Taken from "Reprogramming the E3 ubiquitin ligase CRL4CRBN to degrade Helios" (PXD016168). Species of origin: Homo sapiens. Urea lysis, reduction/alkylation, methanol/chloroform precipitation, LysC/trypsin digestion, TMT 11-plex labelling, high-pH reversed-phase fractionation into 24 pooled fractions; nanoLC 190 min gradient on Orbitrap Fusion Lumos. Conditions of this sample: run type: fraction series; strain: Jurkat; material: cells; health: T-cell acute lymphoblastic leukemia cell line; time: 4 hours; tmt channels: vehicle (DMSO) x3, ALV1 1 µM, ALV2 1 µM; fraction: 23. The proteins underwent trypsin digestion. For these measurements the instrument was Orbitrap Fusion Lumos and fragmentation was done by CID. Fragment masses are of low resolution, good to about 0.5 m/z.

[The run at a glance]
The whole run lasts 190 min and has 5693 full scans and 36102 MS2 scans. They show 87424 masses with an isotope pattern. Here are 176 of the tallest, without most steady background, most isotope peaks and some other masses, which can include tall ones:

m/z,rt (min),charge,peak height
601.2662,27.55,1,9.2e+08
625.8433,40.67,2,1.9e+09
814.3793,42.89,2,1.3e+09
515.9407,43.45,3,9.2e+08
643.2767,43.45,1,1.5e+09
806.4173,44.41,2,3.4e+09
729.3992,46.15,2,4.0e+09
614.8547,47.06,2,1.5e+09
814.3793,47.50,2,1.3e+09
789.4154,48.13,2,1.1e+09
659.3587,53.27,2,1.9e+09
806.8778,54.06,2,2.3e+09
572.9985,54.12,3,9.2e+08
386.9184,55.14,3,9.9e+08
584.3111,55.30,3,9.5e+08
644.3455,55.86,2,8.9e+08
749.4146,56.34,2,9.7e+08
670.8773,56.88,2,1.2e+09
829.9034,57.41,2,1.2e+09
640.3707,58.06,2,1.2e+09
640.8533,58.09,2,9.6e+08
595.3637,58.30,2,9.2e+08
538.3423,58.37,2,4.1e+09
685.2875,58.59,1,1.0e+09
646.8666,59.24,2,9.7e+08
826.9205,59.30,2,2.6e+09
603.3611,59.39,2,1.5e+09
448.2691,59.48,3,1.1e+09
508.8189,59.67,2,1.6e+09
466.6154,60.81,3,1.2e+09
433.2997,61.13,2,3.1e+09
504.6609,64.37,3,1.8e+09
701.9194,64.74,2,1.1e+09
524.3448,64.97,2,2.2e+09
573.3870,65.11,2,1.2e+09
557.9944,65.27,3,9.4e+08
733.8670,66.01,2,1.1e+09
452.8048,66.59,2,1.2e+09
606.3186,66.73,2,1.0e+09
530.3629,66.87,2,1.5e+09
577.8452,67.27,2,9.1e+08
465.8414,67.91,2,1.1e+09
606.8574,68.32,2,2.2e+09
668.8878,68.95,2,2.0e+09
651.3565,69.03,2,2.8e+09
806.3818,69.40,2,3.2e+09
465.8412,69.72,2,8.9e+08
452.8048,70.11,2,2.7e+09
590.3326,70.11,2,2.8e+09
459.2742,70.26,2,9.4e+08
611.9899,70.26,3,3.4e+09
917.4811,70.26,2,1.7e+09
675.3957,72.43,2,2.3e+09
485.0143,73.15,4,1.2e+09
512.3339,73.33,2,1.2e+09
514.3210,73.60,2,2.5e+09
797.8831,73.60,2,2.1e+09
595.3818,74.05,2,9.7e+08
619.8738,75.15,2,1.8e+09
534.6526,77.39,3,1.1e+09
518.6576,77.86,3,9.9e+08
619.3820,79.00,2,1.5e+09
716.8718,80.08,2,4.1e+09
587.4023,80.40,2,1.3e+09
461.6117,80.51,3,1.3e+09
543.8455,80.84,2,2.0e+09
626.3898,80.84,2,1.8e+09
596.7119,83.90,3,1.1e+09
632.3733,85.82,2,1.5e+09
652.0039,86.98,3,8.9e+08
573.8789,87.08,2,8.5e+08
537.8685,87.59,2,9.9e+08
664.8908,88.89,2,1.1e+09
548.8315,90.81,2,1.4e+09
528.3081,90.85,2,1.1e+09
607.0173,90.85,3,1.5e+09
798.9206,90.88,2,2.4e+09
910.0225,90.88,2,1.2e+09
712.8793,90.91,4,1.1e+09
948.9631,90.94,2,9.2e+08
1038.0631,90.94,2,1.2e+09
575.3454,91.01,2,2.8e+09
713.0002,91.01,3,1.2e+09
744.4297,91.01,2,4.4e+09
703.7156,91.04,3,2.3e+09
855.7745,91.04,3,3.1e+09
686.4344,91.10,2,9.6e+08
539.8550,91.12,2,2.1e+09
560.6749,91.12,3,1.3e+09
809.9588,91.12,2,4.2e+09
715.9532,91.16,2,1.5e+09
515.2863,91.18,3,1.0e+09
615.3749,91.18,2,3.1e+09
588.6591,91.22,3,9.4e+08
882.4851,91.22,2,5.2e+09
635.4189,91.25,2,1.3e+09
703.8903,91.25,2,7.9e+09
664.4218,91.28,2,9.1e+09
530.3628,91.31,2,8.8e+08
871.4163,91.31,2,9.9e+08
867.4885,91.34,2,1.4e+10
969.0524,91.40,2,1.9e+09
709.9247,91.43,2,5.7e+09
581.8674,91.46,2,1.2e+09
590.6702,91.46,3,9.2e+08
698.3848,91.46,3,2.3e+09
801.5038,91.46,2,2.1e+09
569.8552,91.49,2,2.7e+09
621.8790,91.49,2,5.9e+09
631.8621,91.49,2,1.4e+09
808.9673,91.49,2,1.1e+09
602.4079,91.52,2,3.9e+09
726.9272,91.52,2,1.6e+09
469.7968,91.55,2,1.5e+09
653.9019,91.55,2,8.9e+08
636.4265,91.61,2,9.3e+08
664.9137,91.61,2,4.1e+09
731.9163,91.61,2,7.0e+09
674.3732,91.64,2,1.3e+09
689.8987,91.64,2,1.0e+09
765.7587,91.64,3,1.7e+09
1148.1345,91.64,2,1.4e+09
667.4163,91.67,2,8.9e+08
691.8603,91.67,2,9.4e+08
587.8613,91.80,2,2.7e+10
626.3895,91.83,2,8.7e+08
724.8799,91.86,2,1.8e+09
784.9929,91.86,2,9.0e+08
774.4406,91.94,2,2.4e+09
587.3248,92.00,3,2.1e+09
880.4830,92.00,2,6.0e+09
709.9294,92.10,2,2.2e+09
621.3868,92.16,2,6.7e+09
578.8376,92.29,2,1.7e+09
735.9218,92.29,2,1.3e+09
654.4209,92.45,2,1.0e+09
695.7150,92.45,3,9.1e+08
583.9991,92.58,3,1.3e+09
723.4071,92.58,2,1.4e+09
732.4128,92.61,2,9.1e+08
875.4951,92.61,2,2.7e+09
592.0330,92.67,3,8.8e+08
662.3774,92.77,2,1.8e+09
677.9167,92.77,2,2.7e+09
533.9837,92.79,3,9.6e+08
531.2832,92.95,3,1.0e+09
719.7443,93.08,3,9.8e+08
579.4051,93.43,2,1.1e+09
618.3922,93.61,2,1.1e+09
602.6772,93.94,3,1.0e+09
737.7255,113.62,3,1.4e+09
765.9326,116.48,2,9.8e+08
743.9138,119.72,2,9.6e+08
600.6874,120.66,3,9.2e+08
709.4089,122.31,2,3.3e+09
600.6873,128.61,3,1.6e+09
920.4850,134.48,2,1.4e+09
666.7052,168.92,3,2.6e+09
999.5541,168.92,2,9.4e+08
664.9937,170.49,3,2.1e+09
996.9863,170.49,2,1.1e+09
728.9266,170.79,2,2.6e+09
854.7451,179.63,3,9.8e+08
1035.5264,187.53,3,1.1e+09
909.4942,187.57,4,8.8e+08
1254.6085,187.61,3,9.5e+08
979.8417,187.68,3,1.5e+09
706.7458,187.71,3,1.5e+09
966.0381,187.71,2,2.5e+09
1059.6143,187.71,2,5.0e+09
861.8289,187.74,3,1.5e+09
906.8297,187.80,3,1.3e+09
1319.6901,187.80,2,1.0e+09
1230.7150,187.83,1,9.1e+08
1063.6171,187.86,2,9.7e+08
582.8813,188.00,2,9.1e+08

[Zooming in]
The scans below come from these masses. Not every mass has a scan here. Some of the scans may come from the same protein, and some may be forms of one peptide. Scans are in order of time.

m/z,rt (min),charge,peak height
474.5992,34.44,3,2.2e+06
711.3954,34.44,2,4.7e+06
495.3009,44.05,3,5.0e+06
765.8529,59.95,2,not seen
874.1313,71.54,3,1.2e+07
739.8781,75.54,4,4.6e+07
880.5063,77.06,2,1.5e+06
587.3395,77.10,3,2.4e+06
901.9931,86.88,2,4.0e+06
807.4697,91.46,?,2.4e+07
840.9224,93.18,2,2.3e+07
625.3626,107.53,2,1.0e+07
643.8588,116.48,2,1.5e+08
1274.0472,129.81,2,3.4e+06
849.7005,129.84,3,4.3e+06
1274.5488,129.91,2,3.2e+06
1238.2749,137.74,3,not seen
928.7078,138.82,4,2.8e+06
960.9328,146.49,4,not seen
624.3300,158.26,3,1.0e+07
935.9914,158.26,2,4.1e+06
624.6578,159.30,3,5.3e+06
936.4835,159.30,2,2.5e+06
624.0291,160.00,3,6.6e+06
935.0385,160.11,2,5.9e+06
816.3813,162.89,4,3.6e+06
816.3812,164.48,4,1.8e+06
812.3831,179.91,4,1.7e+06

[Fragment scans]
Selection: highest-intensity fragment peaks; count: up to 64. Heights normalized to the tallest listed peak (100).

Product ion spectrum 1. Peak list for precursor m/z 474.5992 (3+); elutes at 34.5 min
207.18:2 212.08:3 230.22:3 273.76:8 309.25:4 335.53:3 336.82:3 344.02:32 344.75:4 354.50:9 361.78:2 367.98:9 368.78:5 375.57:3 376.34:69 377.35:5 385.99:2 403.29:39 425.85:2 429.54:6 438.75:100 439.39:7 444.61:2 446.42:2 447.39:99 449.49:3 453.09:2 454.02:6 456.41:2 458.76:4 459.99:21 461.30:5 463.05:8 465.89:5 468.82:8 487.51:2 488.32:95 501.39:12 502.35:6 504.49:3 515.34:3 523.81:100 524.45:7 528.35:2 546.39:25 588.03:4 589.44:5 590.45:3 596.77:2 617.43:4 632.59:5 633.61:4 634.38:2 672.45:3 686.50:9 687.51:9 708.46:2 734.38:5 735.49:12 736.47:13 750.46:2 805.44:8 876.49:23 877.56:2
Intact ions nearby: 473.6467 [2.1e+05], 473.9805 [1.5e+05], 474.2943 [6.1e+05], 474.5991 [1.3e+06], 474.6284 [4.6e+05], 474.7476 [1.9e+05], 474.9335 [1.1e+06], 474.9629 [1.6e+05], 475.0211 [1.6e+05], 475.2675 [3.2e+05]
Labelled peaks:
b7^2 438.75
b9^2 523.81
y2 447.39
b8^2 488.32
y1 376.34
b6^2 403.29
y3 546.39
b7 876.49
b5^2 367.98
y3^2 273.76
b6 805.44
b5 734.38
y1+i 377.35
y4 617.43
y5^2 344.75
b7+i 877.56
Peptide call: (tmt)-SC(cam)DAAAAVAK(tmt)
Conf.: 99%
Source protein: CDK2-associated and cullin domain-containing protein 1 (CACUL1, Q86Y37)

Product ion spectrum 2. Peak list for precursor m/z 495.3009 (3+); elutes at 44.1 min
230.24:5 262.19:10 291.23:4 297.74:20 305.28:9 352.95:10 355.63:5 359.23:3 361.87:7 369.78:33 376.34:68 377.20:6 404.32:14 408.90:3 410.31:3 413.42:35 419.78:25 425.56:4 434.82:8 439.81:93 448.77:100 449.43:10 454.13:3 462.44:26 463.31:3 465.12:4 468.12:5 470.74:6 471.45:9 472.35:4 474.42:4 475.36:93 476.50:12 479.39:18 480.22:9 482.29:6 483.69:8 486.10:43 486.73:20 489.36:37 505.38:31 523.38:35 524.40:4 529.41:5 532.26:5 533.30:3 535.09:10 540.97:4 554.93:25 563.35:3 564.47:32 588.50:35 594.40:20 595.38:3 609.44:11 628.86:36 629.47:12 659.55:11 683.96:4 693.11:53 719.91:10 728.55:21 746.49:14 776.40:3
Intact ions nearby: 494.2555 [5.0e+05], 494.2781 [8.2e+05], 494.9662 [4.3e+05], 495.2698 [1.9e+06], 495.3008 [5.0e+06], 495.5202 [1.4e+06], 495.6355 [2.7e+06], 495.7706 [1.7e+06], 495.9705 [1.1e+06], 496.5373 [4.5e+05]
Labelled peaks:
b6^2 448.77
y2 475.36
y1 376.34
prec-H2O^3 489.36
b5^2 413.42
y3 588.50
b4^2 369.78
b7^2 505.38
b5-H2O^2 404.32
y5 746.49
y2+i 476.50
y4 659.55
b3 609.44
b3^2 305.28
y1+i 377.20
b1 359.23
y8^2 563.35
Peptide call: (tmt)-ELHESAIVK(tmt)
Conf.: 99%
Source protein: Bromodomain adjacent to zinc finger domain protein 1A (BAZ1A, Q9NRL2)

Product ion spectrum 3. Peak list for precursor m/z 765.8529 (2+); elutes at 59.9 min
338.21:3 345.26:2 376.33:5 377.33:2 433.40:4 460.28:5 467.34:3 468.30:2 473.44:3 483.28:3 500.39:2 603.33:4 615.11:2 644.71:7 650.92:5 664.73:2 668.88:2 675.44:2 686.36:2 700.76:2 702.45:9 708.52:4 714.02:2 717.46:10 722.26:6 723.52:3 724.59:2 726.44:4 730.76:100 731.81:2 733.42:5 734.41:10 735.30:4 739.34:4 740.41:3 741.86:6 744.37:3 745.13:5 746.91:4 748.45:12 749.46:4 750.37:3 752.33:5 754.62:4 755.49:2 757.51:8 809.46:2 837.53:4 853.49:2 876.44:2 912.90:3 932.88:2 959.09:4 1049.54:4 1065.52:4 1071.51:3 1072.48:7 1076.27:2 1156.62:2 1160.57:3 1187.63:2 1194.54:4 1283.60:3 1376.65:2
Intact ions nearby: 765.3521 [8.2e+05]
Labelled peaks: -
Peptide call: no reliable match

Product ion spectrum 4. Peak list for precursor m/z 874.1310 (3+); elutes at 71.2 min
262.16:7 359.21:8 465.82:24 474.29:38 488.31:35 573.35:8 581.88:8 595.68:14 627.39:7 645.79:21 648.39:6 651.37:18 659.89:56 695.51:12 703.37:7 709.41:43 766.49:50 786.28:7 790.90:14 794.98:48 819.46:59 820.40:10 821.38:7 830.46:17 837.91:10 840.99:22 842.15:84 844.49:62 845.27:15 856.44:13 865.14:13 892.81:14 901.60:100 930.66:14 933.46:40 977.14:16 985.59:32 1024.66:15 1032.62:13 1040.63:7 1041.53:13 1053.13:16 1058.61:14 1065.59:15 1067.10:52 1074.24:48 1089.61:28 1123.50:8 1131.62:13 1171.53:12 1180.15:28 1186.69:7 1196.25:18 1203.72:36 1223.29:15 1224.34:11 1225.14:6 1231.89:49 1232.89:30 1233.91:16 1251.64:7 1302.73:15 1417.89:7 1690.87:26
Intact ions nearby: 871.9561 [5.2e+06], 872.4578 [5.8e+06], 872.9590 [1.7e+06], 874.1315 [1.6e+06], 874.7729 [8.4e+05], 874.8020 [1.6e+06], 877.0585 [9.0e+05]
Labelled peaks:
b12^2 901.60
b11^2 844.49
y7 819.46
b7^2 659.89
b15^2 1067.10
b9^2 766.49
y17^2 1074.24
b10^2 794.98
b8^2 709.41
y8 933.46
b2 474.29
y11 1203.72
y4 488.31
b14^2 985.59
y10 1089.61
b17^2 1180.15
y15 1690.87
b4^2 465.82
y5 651.37
y16^2 1024.66
y12 1302.73
b4 930.66
b12-H2O^2 892.81
y9 1032.62
y18^2 1131.62
y7+i 820.40
b1 359.21
b3 573.35
y2 262.16
y11-NH3 1186.69
b8 1417.89
Peptide call: (tmt)-EDVK(tmt)PYQVNGVNPAYPESR
Conf.: 99%
Source protein: Protein C-ets-1 (ETS1, P14921)

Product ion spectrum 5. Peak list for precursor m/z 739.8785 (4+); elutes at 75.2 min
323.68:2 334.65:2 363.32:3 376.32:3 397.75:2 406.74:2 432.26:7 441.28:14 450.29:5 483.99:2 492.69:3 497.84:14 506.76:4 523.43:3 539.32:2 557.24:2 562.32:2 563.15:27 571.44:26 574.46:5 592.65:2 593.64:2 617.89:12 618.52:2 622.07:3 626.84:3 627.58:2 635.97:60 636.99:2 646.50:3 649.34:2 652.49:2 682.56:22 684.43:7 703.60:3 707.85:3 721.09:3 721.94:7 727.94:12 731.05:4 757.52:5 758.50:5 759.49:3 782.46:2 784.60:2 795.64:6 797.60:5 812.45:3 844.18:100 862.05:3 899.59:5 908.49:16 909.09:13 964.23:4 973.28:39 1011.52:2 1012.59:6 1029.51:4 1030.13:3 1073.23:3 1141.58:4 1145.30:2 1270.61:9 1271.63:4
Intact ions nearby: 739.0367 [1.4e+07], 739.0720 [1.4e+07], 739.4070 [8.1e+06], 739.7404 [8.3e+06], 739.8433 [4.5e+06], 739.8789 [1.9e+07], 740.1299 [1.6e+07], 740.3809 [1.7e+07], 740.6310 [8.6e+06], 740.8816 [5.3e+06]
Labelled peaks:
y13^2 844.18
b10^2 635.97
y15^2 973.28
y13^3 563.15
b9^2 571.44
y10^2 682.56
y14^2 908.49
b7-H2O^2 441.28
b8-H2O^2 497.84
y9^2 617.89
b10 1270.61
b11^2 684.43
b8 1012.59
y12^2 795.64
b13^2 797.60
b9 1141.58
b10+i 1271.63
b14^2 862.05
y3 646.50
b6 812.45
y1 376.32
y17^2 1073.23
y19^2 1145.30
b3 539.32
Peptide call: (tmt)-GHDEGSSLEEPLIESSEVADNRK(tmt)
Conf.: 99%
Source protein: Zinc finger protein Helios (IKZF2, Q9UKS7)

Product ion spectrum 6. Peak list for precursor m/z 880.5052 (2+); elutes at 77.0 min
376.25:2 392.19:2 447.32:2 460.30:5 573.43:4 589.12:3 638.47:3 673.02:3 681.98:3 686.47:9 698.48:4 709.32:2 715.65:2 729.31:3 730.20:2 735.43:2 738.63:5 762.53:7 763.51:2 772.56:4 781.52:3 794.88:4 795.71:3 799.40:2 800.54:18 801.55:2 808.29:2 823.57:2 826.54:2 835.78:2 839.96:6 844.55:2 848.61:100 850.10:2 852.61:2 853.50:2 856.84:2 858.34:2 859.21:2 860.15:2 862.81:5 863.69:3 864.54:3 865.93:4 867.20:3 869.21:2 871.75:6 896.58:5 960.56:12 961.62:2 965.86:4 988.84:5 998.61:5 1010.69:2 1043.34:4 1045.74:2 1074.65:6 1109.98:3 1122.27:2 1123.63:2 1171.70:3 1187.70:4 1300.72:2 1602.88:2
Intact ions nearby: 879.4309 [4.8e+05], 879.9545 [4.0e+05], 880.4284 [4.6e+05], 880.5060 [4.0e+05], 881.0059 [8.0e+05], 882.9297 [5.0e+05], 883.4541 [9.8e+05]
Labelled peaks:
b5 800.54
y7 960.56
b4 686.47
y5 762.53
y8 1074.65
b7 998.61
b2 460.30
a5 772.56
y9 1187.70
b3 573.43
y10 1300.72
b5+i 801.55
y1 376.25
y7+i 961.62
y5+i 763.51
y2 447.32
Peptide call: (tmt)-TEILNPTPAM(ox)AK(tmt)
Conf.: 99%
Source protein: NEDD4-binding protein 2 (N4BP2, Q86UW6)

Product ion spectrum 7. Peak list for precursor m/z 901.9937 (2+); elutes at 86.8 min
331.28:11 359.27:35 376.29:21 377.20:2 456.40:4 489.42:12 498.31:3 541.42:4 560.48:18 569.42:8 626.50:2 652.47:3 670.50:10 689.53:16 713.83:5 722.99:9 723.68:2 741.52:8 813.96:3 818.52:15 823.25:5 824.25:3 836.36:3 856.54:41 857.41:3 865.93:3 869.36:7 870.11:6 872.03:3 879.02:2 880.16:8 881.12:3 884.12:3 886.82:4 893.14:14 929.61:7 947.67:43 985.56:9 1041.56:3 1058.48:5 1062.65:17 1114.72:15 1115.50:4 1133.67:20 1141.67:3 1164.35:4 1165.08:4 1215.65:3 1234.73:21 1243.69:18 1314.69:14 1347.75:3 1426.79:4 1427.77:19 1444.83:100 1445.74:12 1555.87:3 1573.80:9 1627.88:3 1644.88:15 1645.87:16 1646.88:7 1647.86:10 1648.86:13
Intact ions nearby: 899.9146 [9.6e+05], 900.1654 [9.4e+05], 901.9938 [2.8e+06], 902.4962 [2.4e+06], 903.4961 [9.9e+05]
Labelled peaks:
y11 1444.83
y6 947.67
b6 856.54
b1 359.27
y1 376.29
y9 1234.73
y8 1133.67
b11 1427.77
y3 560.48
b9 1243.69
y7 1062.65
y4 689.53
b8 1114.72
y5 818.52
b10 1314.69
prec-H2O^2 893.14
y11+i 1445.74
y2 489.42
a1 331.28
b4 670.50
b7 985.56
y11^2 722.99
b3 569.42
b5 741.52
y6-H2O 929.61
a3 541.42
y11-H2O 1426.79
b2 456.40
b4-H2O 652.47
a9 1215.65
b6+i 857.41
y10 1347.75
y1+i 377.20
Peptide call: (tmt)-EPLTADEEEALK(tmt)
Conf.: 99%
Source protein: Bromodomain adjacent to zinc finger domain protein 1A (BAZ1A, Q9NRL2)

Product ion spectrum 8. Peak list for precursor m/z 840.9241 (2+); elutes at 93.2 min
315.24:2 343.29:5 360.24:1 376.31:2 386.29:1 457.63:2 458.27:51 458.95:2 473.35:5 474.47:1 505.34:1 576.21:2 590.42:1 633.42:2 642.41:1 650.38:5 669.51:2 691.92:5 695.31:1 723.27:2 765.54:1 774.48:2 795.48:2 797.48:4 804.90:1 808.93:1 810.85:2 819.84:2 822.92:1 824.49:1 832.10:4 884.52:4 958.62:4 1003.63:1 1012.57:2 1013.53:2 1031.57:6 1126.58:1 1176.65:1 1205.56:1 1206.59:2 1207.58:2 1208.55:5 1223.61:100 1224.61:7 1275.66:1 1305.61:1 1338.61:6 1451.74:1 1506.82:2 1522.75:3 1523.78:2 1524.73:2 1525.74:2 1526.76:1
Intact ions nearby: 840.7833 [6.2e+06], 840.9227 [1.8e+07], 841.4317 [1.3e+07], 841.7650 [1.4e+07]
Labelled peaks:
y11 1223.61
b2 458.27
y11+i 1224.61
y12 1338.61
b8 1031.57
y5 650.38
b1 343.29
prec-H2O^2 832.10
a1 315.24
y5-NH3 633.42
b10 1275.66
Peptide call: (tmt)-LDPGGQSFPFC(cam)AR
Conf.: 99%
Source protein: Centromere protein O (CENPO, Q9BU64)

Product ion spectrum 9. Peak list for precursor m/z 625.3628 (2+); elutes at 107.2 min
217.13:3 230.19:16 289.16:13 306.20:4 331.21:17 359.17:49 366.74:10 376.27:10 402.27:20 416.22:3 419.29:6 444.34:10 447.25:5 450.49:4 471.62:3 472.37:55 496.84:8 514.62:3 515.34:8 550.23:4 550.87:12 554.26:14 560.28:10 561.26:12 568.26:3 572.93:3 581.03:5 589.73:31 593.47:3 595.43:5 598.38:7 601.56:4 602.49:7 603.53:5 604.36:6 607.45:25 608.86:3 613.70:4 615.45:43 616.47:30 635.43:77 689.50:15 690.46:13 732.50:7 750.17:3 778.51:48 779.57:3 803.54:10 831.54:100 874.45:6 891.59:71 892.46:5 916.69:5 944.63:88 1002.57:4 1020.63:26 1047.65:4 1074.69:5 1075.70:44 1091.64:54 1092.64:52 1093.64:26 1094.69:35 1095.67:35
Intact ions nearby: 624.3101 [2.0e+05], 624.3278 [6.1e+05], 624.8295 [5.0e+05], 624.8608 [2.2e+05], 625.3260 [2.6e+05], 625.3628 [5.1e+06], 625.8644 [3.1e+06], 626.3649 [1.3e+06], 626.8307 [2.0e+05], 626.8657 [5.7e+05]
Labelled peaks:
b5 831.54
b6 944.63
b3 635.43
y7 891.59
b2 472.37
b1 359.17
y6 778.51
b7 1075.70
y5 615.45
a3 607.45
y3-NH3 402.27
a1 331.21
y2-NH3 289.16
a5 803.54
a2 444.34
y5-NH3 598.38
b4 732.50
y3 419.29
a6 916.69
y7+i 892.46
a7 1047.65
y2 306.20
y6+i 779.57
Peptide call: (tmt)-ELYPVLMR
Conf.: 99%
Source protein: RNA polymerase II-associated protein 1 (RPAP1, Q9BWH6)

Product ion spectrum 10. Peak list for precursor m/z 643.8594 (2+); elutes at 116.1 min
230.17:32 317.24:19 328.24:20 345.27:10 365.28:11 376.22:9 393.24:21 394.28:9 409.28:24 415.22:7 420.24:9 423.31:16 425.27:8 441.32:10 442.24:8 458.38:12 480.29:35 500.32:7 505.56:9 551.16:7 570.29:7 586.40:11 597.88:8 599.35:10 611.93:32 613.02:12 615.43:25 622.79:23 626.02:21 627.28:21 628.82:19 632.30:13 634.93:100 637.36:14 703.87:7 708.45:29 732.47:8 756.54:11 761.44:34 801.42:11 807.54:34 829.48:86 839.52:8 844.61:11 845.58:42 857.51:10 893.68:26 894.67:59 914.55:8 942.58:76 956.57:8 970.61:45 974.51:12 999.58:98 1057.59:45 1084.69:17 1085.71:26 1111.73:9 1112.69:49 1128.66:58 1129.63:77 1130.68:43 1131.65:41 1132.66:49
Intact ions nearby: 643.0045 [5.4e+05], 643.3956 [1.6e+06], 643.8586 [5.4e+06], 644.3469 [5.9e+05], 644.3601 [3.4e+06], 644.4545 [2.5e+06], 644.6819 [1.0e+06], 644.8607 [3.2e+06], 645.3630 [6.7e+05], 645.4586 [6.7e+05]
Labelled peaks:
prec-H2O^2 634.93
b6 999.58
b4 829.48
b5 942.58
b7 1112.69
y7 970.61
b2 480.29
y6 807.54
a3 615.43
y3-NH3 328.24
b1 317.24
a7 1084.69
y4 458.38
y4-NH3 441.32
y3 345.27
a5 914.55
Peptide call: (tmt)-SYYWIGIR
Conf.: 99%
Source protein: L-selectin (SELL, P14151) (or a close relative)

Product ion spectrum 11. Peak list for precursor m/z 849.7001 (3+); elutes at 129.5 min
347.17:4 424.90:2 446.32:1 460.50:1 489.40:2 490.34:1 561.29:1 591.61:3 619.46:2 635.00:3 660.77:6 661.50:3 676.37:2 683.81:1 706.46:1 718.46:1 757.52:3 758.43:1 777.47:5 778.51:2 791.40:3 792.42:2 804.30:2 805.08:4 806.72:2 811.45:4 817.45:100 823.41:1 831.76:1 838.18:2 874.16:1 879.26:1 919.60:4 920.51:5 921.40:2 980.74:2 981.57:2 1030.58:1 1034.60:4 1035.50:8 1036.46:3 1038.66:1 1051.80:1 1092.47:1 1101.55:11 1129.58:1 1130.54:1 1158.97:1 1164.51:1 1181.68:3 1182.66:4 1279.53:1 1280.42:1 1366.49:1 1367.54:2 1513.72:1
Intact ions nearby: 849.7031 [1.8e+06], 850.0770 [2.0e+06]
Labelled peaks:
y9 1035.50
b5 777.47
y8 920.51
b7 919.60
y3 347.17
b8 1034.60
b9 1181.68
y7 791.40
y9+i 1036.46
b10^2 635.00
b5+i 778.51
y6 676.37
b3 619.46
y7+i 792.42
y11 1279.53
y11+i 1280.42
y10 1164.51
Peptide call: (tmt)-FLESAAADFSDEDEDDDVDGR
Conf.: 99%
Source protein: Striatin (STRN, O43815)

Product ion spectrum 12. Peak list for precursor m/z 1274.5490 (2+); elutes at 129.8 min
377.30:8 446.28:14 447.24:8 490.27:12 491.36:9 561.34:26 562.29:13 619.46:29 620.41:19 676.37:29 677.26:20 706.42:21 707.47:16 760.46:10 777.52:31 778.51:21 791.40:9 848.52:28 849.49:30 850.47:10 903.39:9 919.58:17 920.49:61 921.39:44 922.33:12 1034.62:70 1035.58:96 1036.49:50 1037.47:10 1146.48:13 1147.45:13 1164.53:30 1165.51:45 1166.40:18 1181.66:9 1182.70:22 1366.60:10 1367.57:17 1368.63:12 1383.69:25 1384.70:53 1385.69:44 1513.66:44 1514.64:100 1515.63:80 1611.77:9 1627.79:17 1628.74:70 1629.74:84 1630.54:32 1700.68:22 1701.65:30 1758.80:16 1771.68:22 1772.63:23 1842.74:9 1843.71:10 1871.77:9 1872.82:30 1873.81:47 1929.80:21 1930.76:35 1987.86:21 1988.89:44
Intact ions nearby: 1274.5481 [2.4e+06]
Labelled peaks:
y9 1035.58
y14+i 1629.74
b8 1034.62
y14 1628.74
y8 920.49
y9+i 1036.49
y8+i 921.39
y13 1513.66
b5 777.52
y10 1164.53
y6 676.37
b3 619.46
b6 848.52
y5 561.34
b11 1383.69
b4 706.42
b13 1627.79
b7 919.58
y4 446.28
y10-NH3 1147.45
y10-H2O 1146.48
b2 490.27
b5-NH3 760.46
y12 1366.60
b15 1871.77
b9 1181.66
y8-NH3 903.39
y7 791.40
b1 377.30
Peptide call: (tmt)-FLESAAADFSDEDEDDDVDGR selected as M+1
Conf.: 99%
Source protein: Striatin (STRN, O43815)

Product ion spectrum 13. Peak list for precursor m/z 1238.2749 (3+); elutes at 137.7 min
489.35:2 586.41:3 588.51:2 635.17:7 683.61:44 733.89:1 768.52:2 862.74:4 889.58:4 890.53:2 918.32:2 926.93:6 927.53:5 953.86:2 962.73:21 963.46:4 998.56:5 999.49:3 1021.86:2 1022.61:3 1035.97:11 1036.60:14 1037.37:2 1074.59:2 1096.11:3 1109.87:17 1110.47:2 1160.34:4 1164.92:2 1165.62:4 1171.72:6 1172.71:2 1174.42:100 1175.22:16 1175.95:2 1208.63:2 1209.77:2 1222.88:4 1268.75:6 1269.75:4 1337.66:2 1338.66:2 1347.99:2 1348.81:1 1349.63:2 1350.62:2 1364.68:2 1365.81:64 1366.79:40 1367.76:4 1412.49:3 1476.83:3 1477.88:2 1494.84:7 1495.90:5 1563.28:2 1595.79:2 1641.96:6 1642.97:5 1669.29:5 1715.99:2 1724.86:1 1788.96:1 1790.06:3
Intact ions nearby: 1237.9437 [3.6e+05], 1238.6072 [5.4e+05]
Labelled peaks:
b18^2 1174.42
y11 1365.81
y11^2 683.61
y11+i 1366.79
b15^2 962.73
b17^2 1109.87
b16^2 1035.97
y12 1494.84
b14^2 926.93
y10 1268.75
y9 1171.72
y13 1641.96
y12+i 1495.90
b7 998.56
y13+i 1642.97
y10+i 1269.75
y6 889.58
b19^2 1222.88
b23^2 1412.49
y12-H2O 1476.83
b7+i 999.49
y9^2 586.41
y9+i 1172.71
b9 1208.63
b10 1337.66
y6+i 890.53
y12-H2O+i 1477.88
b9+i 1209.77
y3 588.51
b12 1595.79
b10+i 1338.66
y14 1788.96
Peptide call: (tmt)-TAHNDTEPIEEEQEAFFEPPPGQGEDVLK(tmt) selected as M+1
Conf.: 55%
Next best: (tmt)-TAHNDTEPIEEEQ(deam)EAFFEPPPGQGEDVLK(tmt) (prob. 40%)
A deamidated peptide is hard to tell from a heavier isotope of the unmodified one.
Source protein: Zinc finger protein 143 (ZNF143, P52747)

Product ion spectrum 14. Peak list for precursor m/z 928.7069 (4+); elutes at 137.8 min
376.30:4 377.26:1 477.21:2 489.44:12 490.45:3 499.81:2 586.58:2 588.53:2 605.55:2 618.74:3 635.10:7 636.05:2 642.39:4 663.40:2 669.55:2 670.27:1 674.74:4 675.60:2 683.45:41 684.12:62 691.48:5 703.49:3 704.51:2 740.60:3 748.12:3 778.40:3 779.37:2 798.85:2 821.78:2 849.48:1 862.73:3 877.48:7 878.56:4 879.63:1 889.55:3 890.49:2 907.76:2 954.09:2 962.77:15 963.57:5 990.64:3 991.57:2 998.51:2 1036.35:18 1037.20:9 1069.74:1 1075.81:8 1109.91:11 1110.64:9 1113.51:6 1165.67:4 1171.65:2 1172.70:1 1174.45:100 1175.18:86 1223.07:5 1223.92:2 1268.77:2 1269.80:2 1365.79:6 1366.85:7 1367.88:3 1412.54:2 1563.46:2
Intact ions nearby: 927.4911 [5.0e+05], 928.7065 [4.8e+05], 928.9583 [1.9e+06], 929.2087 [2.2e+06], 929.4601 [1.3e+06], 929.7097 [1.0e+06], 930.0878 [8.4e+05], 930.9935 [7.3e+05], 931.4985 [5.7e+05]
Labelled peaks:
b18^2 1174.45
y11^2 683.45
b16^2 1036.35
b15^2 962.77
y2 489.44
b17^2 1109.91
y10^2 635.10
y11 1365.79
y1 376.30
y2+i 490.45
y12^2 748.12
y4 703.49
y6 889.55
y9 1171.65
y3 588.53
y9^2 586.58
b10^2 669.55
b7 998.51
y4+i 704.51
y9+i 1172.70
y1+i 377.26
Peptide call: (tmt)-TAHNDTEPIEEEQEAFFEPPPGQGEDVLK(tmt)
Conf.: 99%
Source protein: Zinc finger protein 143 (ZNF143, P52747)

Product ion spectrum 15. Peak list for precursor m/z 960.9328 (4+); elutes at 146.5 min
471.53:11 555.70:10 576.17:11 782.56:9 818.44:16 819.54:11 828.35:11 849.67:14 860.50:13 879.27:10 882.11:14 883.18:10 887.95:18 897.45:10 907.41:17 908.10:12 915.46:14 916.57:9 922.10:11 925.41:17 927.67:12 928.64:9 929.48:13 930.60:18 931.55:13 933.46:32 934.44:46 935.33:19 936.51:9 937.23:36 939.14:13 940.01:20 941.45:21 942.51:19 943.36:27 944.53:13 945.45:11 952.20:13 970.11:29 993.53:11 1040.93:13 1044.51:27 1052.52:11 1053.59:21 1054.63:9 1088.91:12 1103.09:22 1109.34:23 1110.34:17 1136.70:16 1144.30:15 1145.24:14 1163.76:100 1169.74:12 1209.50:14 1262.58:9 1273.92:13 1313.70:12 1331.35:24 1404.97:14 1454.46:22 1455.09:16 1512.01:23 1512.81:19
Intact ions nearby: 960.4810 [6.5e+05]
Labelled peaks: -
Peptide call: none found

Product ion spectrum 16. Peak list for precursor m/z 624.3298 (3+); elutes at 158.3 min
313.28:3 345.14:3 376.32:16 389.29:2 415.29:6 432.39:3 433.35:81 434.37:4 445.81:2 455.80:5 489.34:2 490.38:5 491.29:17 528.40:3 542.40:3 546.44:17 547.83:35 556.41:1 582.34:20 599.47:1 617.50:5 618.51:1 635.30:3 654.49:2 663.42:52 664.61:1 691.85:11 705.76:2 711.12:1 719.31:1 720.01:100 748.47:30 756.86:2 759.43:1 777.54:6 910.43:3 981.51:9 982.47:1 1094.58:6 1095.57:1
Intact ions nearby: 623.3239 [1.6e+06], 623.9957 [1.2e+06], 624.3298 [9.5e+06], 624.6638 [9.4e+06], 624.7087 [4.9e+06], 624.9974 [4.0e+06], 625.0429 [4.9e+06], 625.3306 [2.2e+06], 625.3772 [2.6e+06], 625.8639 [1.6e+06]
Labelled peaks:
b11^2 720.01
y2 433.35
b10^2 663.42
b8^2 547.83
b7^2 491.29
y3 546.44
y1 376.32
b7 981.51
b8 1094.58
y2-H2O 415.29
y5 777.54
y4 617.50
b6^2 455.80
y2+i 434.37
b6 910.43
y3-H2O 528.40
b10-H2O^2 654.49
b7+i 982.47
b8+i 1095.57
y4+i 618.51
Peptide call: (tmt)-FC(cam)MNGAALC(cam)ALGK(tmt)
Conf.: 99%
Source protein: Protein C-ets-1 (ETS1, P14921)

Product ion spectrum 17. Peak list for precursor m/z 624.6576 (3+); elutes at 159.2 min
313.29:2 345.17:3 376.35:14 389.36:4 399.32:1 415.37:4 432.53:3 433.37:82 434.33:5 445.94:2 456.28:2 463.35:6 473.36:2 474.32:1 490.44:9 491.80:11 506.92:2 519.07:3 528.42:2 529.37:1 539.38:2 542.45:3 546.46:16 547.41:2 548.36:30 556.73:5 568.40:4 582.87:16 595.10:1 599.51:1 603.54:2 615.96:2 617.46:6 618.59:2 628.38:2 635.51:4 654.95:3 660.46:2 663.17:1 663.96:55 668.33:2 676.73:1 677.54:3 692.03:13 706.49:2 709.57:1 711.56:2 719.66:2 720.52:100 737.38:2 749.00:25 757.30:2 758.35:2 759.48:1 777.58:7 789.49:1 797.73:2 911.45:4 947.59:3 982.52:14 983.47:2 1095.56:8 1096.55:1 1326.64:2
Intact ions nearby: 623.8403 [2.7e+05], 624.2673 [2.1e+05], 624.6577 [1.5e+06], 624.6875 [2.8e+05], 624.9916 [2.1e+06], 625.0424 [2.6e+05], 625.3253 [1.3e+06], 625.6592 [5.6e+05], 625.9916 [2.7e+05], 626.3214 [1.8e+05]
Against scan 16, this peptide measures about 0.98 Da heavier. The peaks in common include that scan's b6^2, y1, y2, y3, y4 and y5.
Labelled peaks:
b11^2 720.52
y2 433.37
b10^2 663.96
b8^2 548.36
y3 546.46
y1 376.35
b7 982.52
b7^2 491.80
b8 1095.56
y5 777.58
y4 617.46
y2+i 434.33
y2-H2O 415.37
b6 911.45
y5^2 389.36
b10-H2O^2 654.95
b6^2 456.28
b10 1326.64
y6^2 445.94
b8-H2O^2 539.38
b11-H2O^2 711.56
y3-H2O 528.42
b3 668.33
b7+i 983.47
y3+i 547.41
y4+i 618.59
b8+i 1096.55
Peptide call: (tmt)-FC(cam)MN(deam)GAALC(cam)ALGK(tmt)
Conf.: 95%
Source protein: Protein C-ets-1 (ETS1, P14921)

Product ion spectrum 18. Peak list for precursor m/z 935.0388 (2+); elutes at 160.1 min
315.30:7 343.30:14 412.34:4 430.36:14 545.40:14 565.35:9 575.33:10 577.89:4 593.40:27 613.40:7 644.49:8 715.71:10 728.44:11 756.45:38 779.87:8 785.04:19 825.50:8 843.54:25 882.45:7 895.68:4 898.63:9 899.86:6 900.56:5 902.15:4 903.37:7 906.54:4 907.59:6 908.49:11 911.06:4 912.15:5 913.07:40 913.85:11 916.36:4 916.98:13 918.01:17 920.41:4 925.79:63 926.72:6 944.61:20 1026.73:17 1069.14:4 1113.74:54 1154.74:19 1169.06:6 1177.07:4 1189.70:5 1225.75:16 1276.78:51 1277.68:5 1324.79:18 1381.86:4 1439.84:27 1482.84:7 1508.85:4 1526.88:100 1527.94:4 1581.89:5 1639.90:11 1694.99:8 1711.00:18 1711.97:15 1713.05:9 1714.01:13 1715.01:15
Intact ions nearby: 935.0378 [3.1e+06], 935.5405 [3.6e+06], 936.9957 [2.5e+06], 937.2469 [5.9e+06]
Labelled peaks:
y14 1526.88
y9 925.79
y11 1113.74
y12 1276.78
b4 756.45
y13 1439.84
b3 593.40
b5 843.54
b6 944.61
b8 1154.74
b10 1324.79
y10 1026.73
b9 1225.75
b2 430.36
b1 343.30
y5 545.40
a4 728.44
y7 715.71
b3-H2O 575.33
a3 565.35
b5-H2O 825.50
y6 644.49
b14 1694.99
b12 1482.84
a1 315.30
y9-H2O 907.59
y9+i 926.72
b13 1581.89
y12+i 1277.68
y14-H2O 1508.85
b2-H2O 412.34
b11 1381.86
y14+i 1527.94
Peptide call: (tmt)-ISYYSTPIAVGTVIR
Conf.: 99%
Source protein: Complement receptor type 2 (CR2, P20023)

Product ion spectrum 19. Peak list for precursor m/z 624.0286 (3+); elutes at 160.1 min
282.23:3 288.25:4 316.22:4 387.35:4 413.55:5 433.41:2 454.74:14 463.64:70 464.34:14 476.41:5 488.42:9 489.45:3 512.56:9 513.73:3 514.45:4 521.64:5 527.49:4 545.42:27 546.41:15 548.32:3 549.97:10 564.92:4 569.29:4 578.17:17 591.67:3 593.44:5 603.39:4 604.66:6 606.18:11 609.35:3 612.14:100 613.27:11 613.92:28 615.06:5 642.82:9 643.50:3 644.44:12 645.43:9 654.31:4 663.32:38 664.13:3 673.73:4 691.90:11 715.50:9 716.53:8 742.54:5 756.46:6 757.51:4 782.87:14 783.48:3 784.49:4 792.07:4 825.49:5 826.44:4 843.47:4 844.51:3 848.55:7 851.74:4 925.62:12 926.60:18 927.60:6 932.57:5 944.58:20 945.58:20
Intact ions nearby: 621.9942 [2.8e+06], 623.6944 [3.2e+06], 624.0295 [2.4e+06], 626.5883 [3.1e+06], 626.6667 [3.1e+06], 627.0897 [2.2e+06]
Labelled peaks:
y9^2 463.64
b10^2 663.32
y5 545.42
b6 944.58
b6-H2O 926.60
b8^2 578.17
y6 644.44
y9 925.62
y4 488.42
b7-H2O^2 512.56
y7 715.50
b6-H2O+i 927.60
b4 756.46
b3 593.44
b5-H2O 825.49
y2 288.25
y3 387.35
b5 843.47
y4+i 489.45
Peptide call: (tmt)-ISYYSTPIAVGTVIR selected as M+1
Conf.: 99%
Source protein: Complement receptor type 2 (CR2, P20023)

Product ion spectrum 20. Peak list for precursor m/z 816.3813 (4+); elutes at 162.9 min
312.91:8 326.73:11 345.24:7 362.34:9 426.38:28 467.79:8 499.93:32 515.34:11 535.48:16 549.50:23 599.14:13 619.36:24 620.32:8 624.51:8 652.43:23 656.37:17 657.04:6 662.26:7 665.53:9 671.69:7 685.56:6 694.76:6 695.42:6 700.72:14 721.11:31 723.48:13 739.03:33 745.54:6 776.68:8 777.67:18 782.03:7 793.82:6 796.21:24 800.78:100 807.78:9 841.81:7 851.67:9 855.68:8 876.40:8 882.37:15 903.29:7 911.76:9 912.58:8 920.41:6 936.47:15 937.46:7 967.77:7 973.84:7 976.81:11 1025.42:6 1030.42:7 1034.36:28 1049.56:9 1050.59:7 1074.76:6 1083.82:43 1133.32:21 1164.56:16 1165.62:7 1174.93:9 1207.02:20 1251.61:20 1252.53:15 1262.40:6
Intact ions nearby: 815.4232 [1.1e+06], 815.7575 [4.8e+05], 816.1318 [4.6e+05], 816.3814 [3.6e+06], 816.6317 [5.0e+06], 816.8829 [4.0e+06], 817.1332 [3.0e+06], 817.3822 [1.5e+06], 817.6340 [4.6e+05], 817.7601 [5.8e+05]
Labelled peaks:
y19^2 1083.82
b7^2 499.93
b11^2 721.11
y18^2 1034.36
b6^2 426.38
y5 619.36
b8^2 549.50
b4 652.43
y20^2 1133.32
y21^2 1207.02
y11 1251.61
b12^2 777.67
b10^2 656.37
y10 1164.56
y11+i 1252.53
b22^3 882.37
y8 936.47
b17^3 700.72
b5 723.48
b9^2 599.14
b3 515.34
y17^2 976.81
b4^2 326.73
y9 1049.56
b5^2 362.34
y15^2 855.68
y5+i 620.32
y8+i 937.46
y14^2 782.03
y9+i 1050.59
b1 345.24
y10+i 1165.62
Peptide call: (tmt)-DLGHAQM(ox)VVDELFSSHSDLDSDSELDR
Conf.: 99%
Source protein: Nuclear pore complex protein Nup133 (NUP133, Q8WUM0)

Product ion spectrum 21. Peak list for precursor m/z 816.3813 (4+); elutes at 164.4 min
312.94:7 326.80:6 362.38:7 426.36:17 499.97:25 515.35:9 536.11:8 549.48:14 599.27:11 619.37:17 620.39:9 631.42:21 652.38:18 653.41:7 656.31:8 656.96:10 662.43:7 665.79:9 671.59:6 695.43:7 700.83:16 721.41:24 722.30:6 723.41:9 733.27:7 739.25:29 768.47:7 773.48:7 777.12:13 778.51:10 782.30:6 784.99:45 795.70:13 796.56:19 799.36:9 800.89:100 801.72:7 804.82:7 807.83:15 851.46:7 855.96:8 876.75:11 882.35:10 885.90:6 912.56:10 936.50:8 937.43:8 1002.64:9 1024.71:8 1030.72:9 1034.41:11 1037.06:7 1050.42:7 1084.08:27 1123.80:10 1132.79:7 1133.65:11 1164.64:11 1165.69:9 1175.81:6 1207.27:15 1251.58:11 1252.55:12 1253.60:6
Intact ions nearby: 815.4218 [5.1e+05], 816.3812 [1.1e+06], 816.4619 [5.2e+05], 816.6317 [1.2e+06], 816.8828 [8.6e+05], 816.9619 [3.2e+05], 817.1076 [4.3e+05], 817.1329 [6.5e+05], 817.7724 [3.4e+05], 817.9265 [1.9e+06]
Same precursor as scan 20. Recurring here: scan 20's b8^2, b10^2, b22^3, y5, y8, y10, y11 and y18^2.
Labelled peaks:
b7^2 499.97
b4 652.38
y5 619.37
b6^2 426.36
b8^2 549.48
y18^2 1034.41
y11 1251.58
y10 1164.64
b22^3 882.35
b5 723.41
y5+i 620.39
y10+i 1165.69
b3 515.35
y8 936.50
b10^2 656.31
b4+i 653.41
y21^3 804.82
b6 851.46
b5^2 362.38
b4^2 326.80
Peptide call: (tmt)-DLGHAQM(ox)VVDELFSSHSDLDSDSELDR
Conf.: 99%
Source protein: Nuclear pore complex protein Nup133 (NUP133, Q8WUM0)

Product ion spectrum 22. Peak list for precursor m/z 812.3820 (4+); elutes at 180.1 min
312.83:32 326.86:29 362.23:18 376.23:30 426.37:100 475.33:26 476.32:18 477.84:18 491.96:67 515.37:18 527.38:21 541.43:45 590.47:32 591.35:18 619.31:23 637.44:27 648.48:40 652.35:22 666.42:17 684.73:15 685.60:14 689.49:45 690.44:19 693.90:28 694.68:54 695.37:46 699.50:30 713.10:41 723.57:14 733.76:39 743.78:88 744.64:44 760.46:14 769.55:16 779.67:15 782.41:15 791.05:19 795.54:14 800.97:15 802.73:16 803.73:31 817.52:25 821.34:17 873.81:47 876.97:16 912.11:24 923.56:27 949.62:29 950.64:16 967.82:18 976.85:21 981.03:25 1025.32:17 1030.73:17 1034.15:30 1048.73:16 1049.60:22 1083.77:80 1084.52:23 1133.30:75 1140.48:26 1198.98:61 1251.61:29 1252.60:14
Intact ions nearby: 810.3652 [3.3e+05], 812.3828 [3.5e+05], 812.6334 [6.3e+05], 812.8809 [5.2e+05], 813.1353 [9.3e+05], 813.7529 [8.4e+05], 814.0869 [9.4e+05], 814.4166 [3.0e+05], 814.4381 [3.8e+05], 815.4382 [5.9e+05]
Relative to scan 20, this peptide measures about 16.00 Da lighter. Recurring here: scan 20's b6^2, y5, y9, y11, y17^2, y18^2, y19^2 and y20^2. Moved by the same mass, divided by the ion's charge: that scan's b7^2 to 491.96, b8^2 to 541.43, b10^2 to 648.48, b11^2 to 713.10, b12^2 to 769.55.
Labelled peaks:
b6^2 426.37
y19^2 1083.77
y20^2 1133.30
b7^2 491.96
y21^2 1198.98
b8^2 541.43
b11^2 713.10
b10^2 648.48
b18^3 733.76
y18^2 1034.15
y11 1251.61
b4^2 326.86
y16^2 912.11
y5 619.31
b4 652.35
y9 1049.60
y17^2 976.85
b3 515.37
b5^2 362.23
y7 821.34
b12^2 769.55
b22^3 876.97
y11+i 1252.60
b5 723.57
Peptide call: (tmt)-DLGHAQMVVDELFSSHSDLDSDSELDR
Conf.: 99%
Source protein: Nuclear pore complex protein Nup133 (NUP133, Q8WUM0)

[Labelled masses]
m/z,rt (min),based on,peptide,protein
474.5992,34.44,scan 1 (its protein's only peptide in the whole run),(tmt)-SC(cam)DAAAAVAK(tmt),CACUL1 (rests on one peptide)
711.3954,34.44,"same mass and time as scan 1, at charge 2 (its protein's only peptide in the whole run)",(tmt)-SC(cam)DAAAAVAK(tmt),CACUL1 (rests on one peptide)
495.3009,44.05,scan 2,(tmt)-ELHESAIVK(tmt),BAZ1A
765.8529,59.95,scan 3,not assigned,-
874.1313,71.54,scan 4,(tmt)-EDVK(tmt)PYQVNGVNPAYPESR,ETS1
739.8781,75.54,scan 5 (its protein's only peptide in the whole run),(tmt)-GHDEGSSLEEPLIESSEVADNRK(tmt),IKZF2 (rests on one peptide)
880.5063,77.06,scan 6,(tmt)-TEILNPTPAM(ox)AK(tmt),N4BP2
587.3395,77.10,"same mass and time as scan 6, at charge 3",(tmt)-TEILNPTPAM(ox)AK(tmt),N4BP2
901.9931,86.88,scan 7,(tmt)-EPLTADEEEALK(tmt),BAZ1A
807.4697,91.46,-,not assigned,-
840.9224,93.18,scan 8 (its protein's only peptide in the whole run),(tmt)-LDPGGQSFPFC(cam)AR,CENPO (rests on one peptide)
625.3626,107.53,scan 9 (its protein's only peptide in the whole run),(tmt)-ELYPVLMR,RPAP1 (rests on one peptide)
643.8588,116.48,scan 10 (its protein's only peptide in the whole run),(tmt)-SYYWIGIR,SELL (or a close relative) (rests on one peptide)
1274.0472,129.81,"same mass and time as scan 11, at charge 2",(tmt)-FLESAAADFSDEDEDDDVDGR,STRN
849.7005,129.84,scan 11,(tmt)-FLESAAADFSDEDEDDDVDGR,STRN
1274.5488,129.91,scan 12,(tmt)-FLESAAADFSDEDEDDDVDGR selected as M+1,STRN
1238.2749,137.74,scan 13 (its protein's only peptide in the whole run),(tmt)-TAHNDTEPIEEEQEAFFEPPPGQGEDVLK(tmt) selected as M+1 (uncertain),ZNF143 (rests on one peptide)
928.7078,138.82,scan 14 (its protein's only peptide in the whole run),(tmt)-TAHNDTEPIEEEQEAFFEPPPGQGEDVLK(tmt),ZNF143 (rests on one peptide)
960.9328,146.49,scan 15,not assigned,-
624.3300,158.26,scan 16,(tmt)-FC(cam)MNGAALC(cam)ALGK(tmt),ETS1
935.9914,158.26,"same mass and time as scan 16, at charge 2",(tmt)-FC(cam)MNGAALC(cam)ALGK(tmt),ETS1
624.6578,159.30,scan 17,(tmt)-FC(cam)MN(deam)GAALC(cam)ALGK(tmt),ETS1
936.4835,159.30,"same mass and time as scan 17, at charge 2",(tmt)-FC(cam)MN(deam)GAALC(cam)ALGK(tmt),ETS1
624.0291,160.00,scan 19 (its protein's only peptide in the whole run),(tmt)-ISYYSTPIAVGTVIR selected as M+1,CR2 (rests on one peptide)
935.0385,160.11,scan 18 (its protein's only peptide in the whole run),(tmt)-ISYYSTPIAVGTVIR,CR2 (rests on one peptide)
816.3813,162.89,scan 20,(tmt)-DLGHAQM(ox)VVDELFSSHSDLDSDSELDR,NUP133
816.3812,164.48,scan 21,(tmt)-DLGHAQM(ox)VVDELFSSHSDLDSDSELDR,NUP133
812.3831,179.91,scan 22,(tmt)-DLGHAQMVVDELFSSHSDLDSDSELDR,NUP133

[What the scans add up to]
- Scans 2 and 7: 2 peptides of Bromodomain adjacent to zinc finger domain protein 1A (BAZ1A, Q9NRL2). These scans cover residues 200-208 and 768-779 of its 1556 residues.
- Scans 4, 16 and 17: 2 peptides of Protein C-ets-1 (ETS1, P14921). These scans cover residues 98-110 and 135-153 of its 441 residues.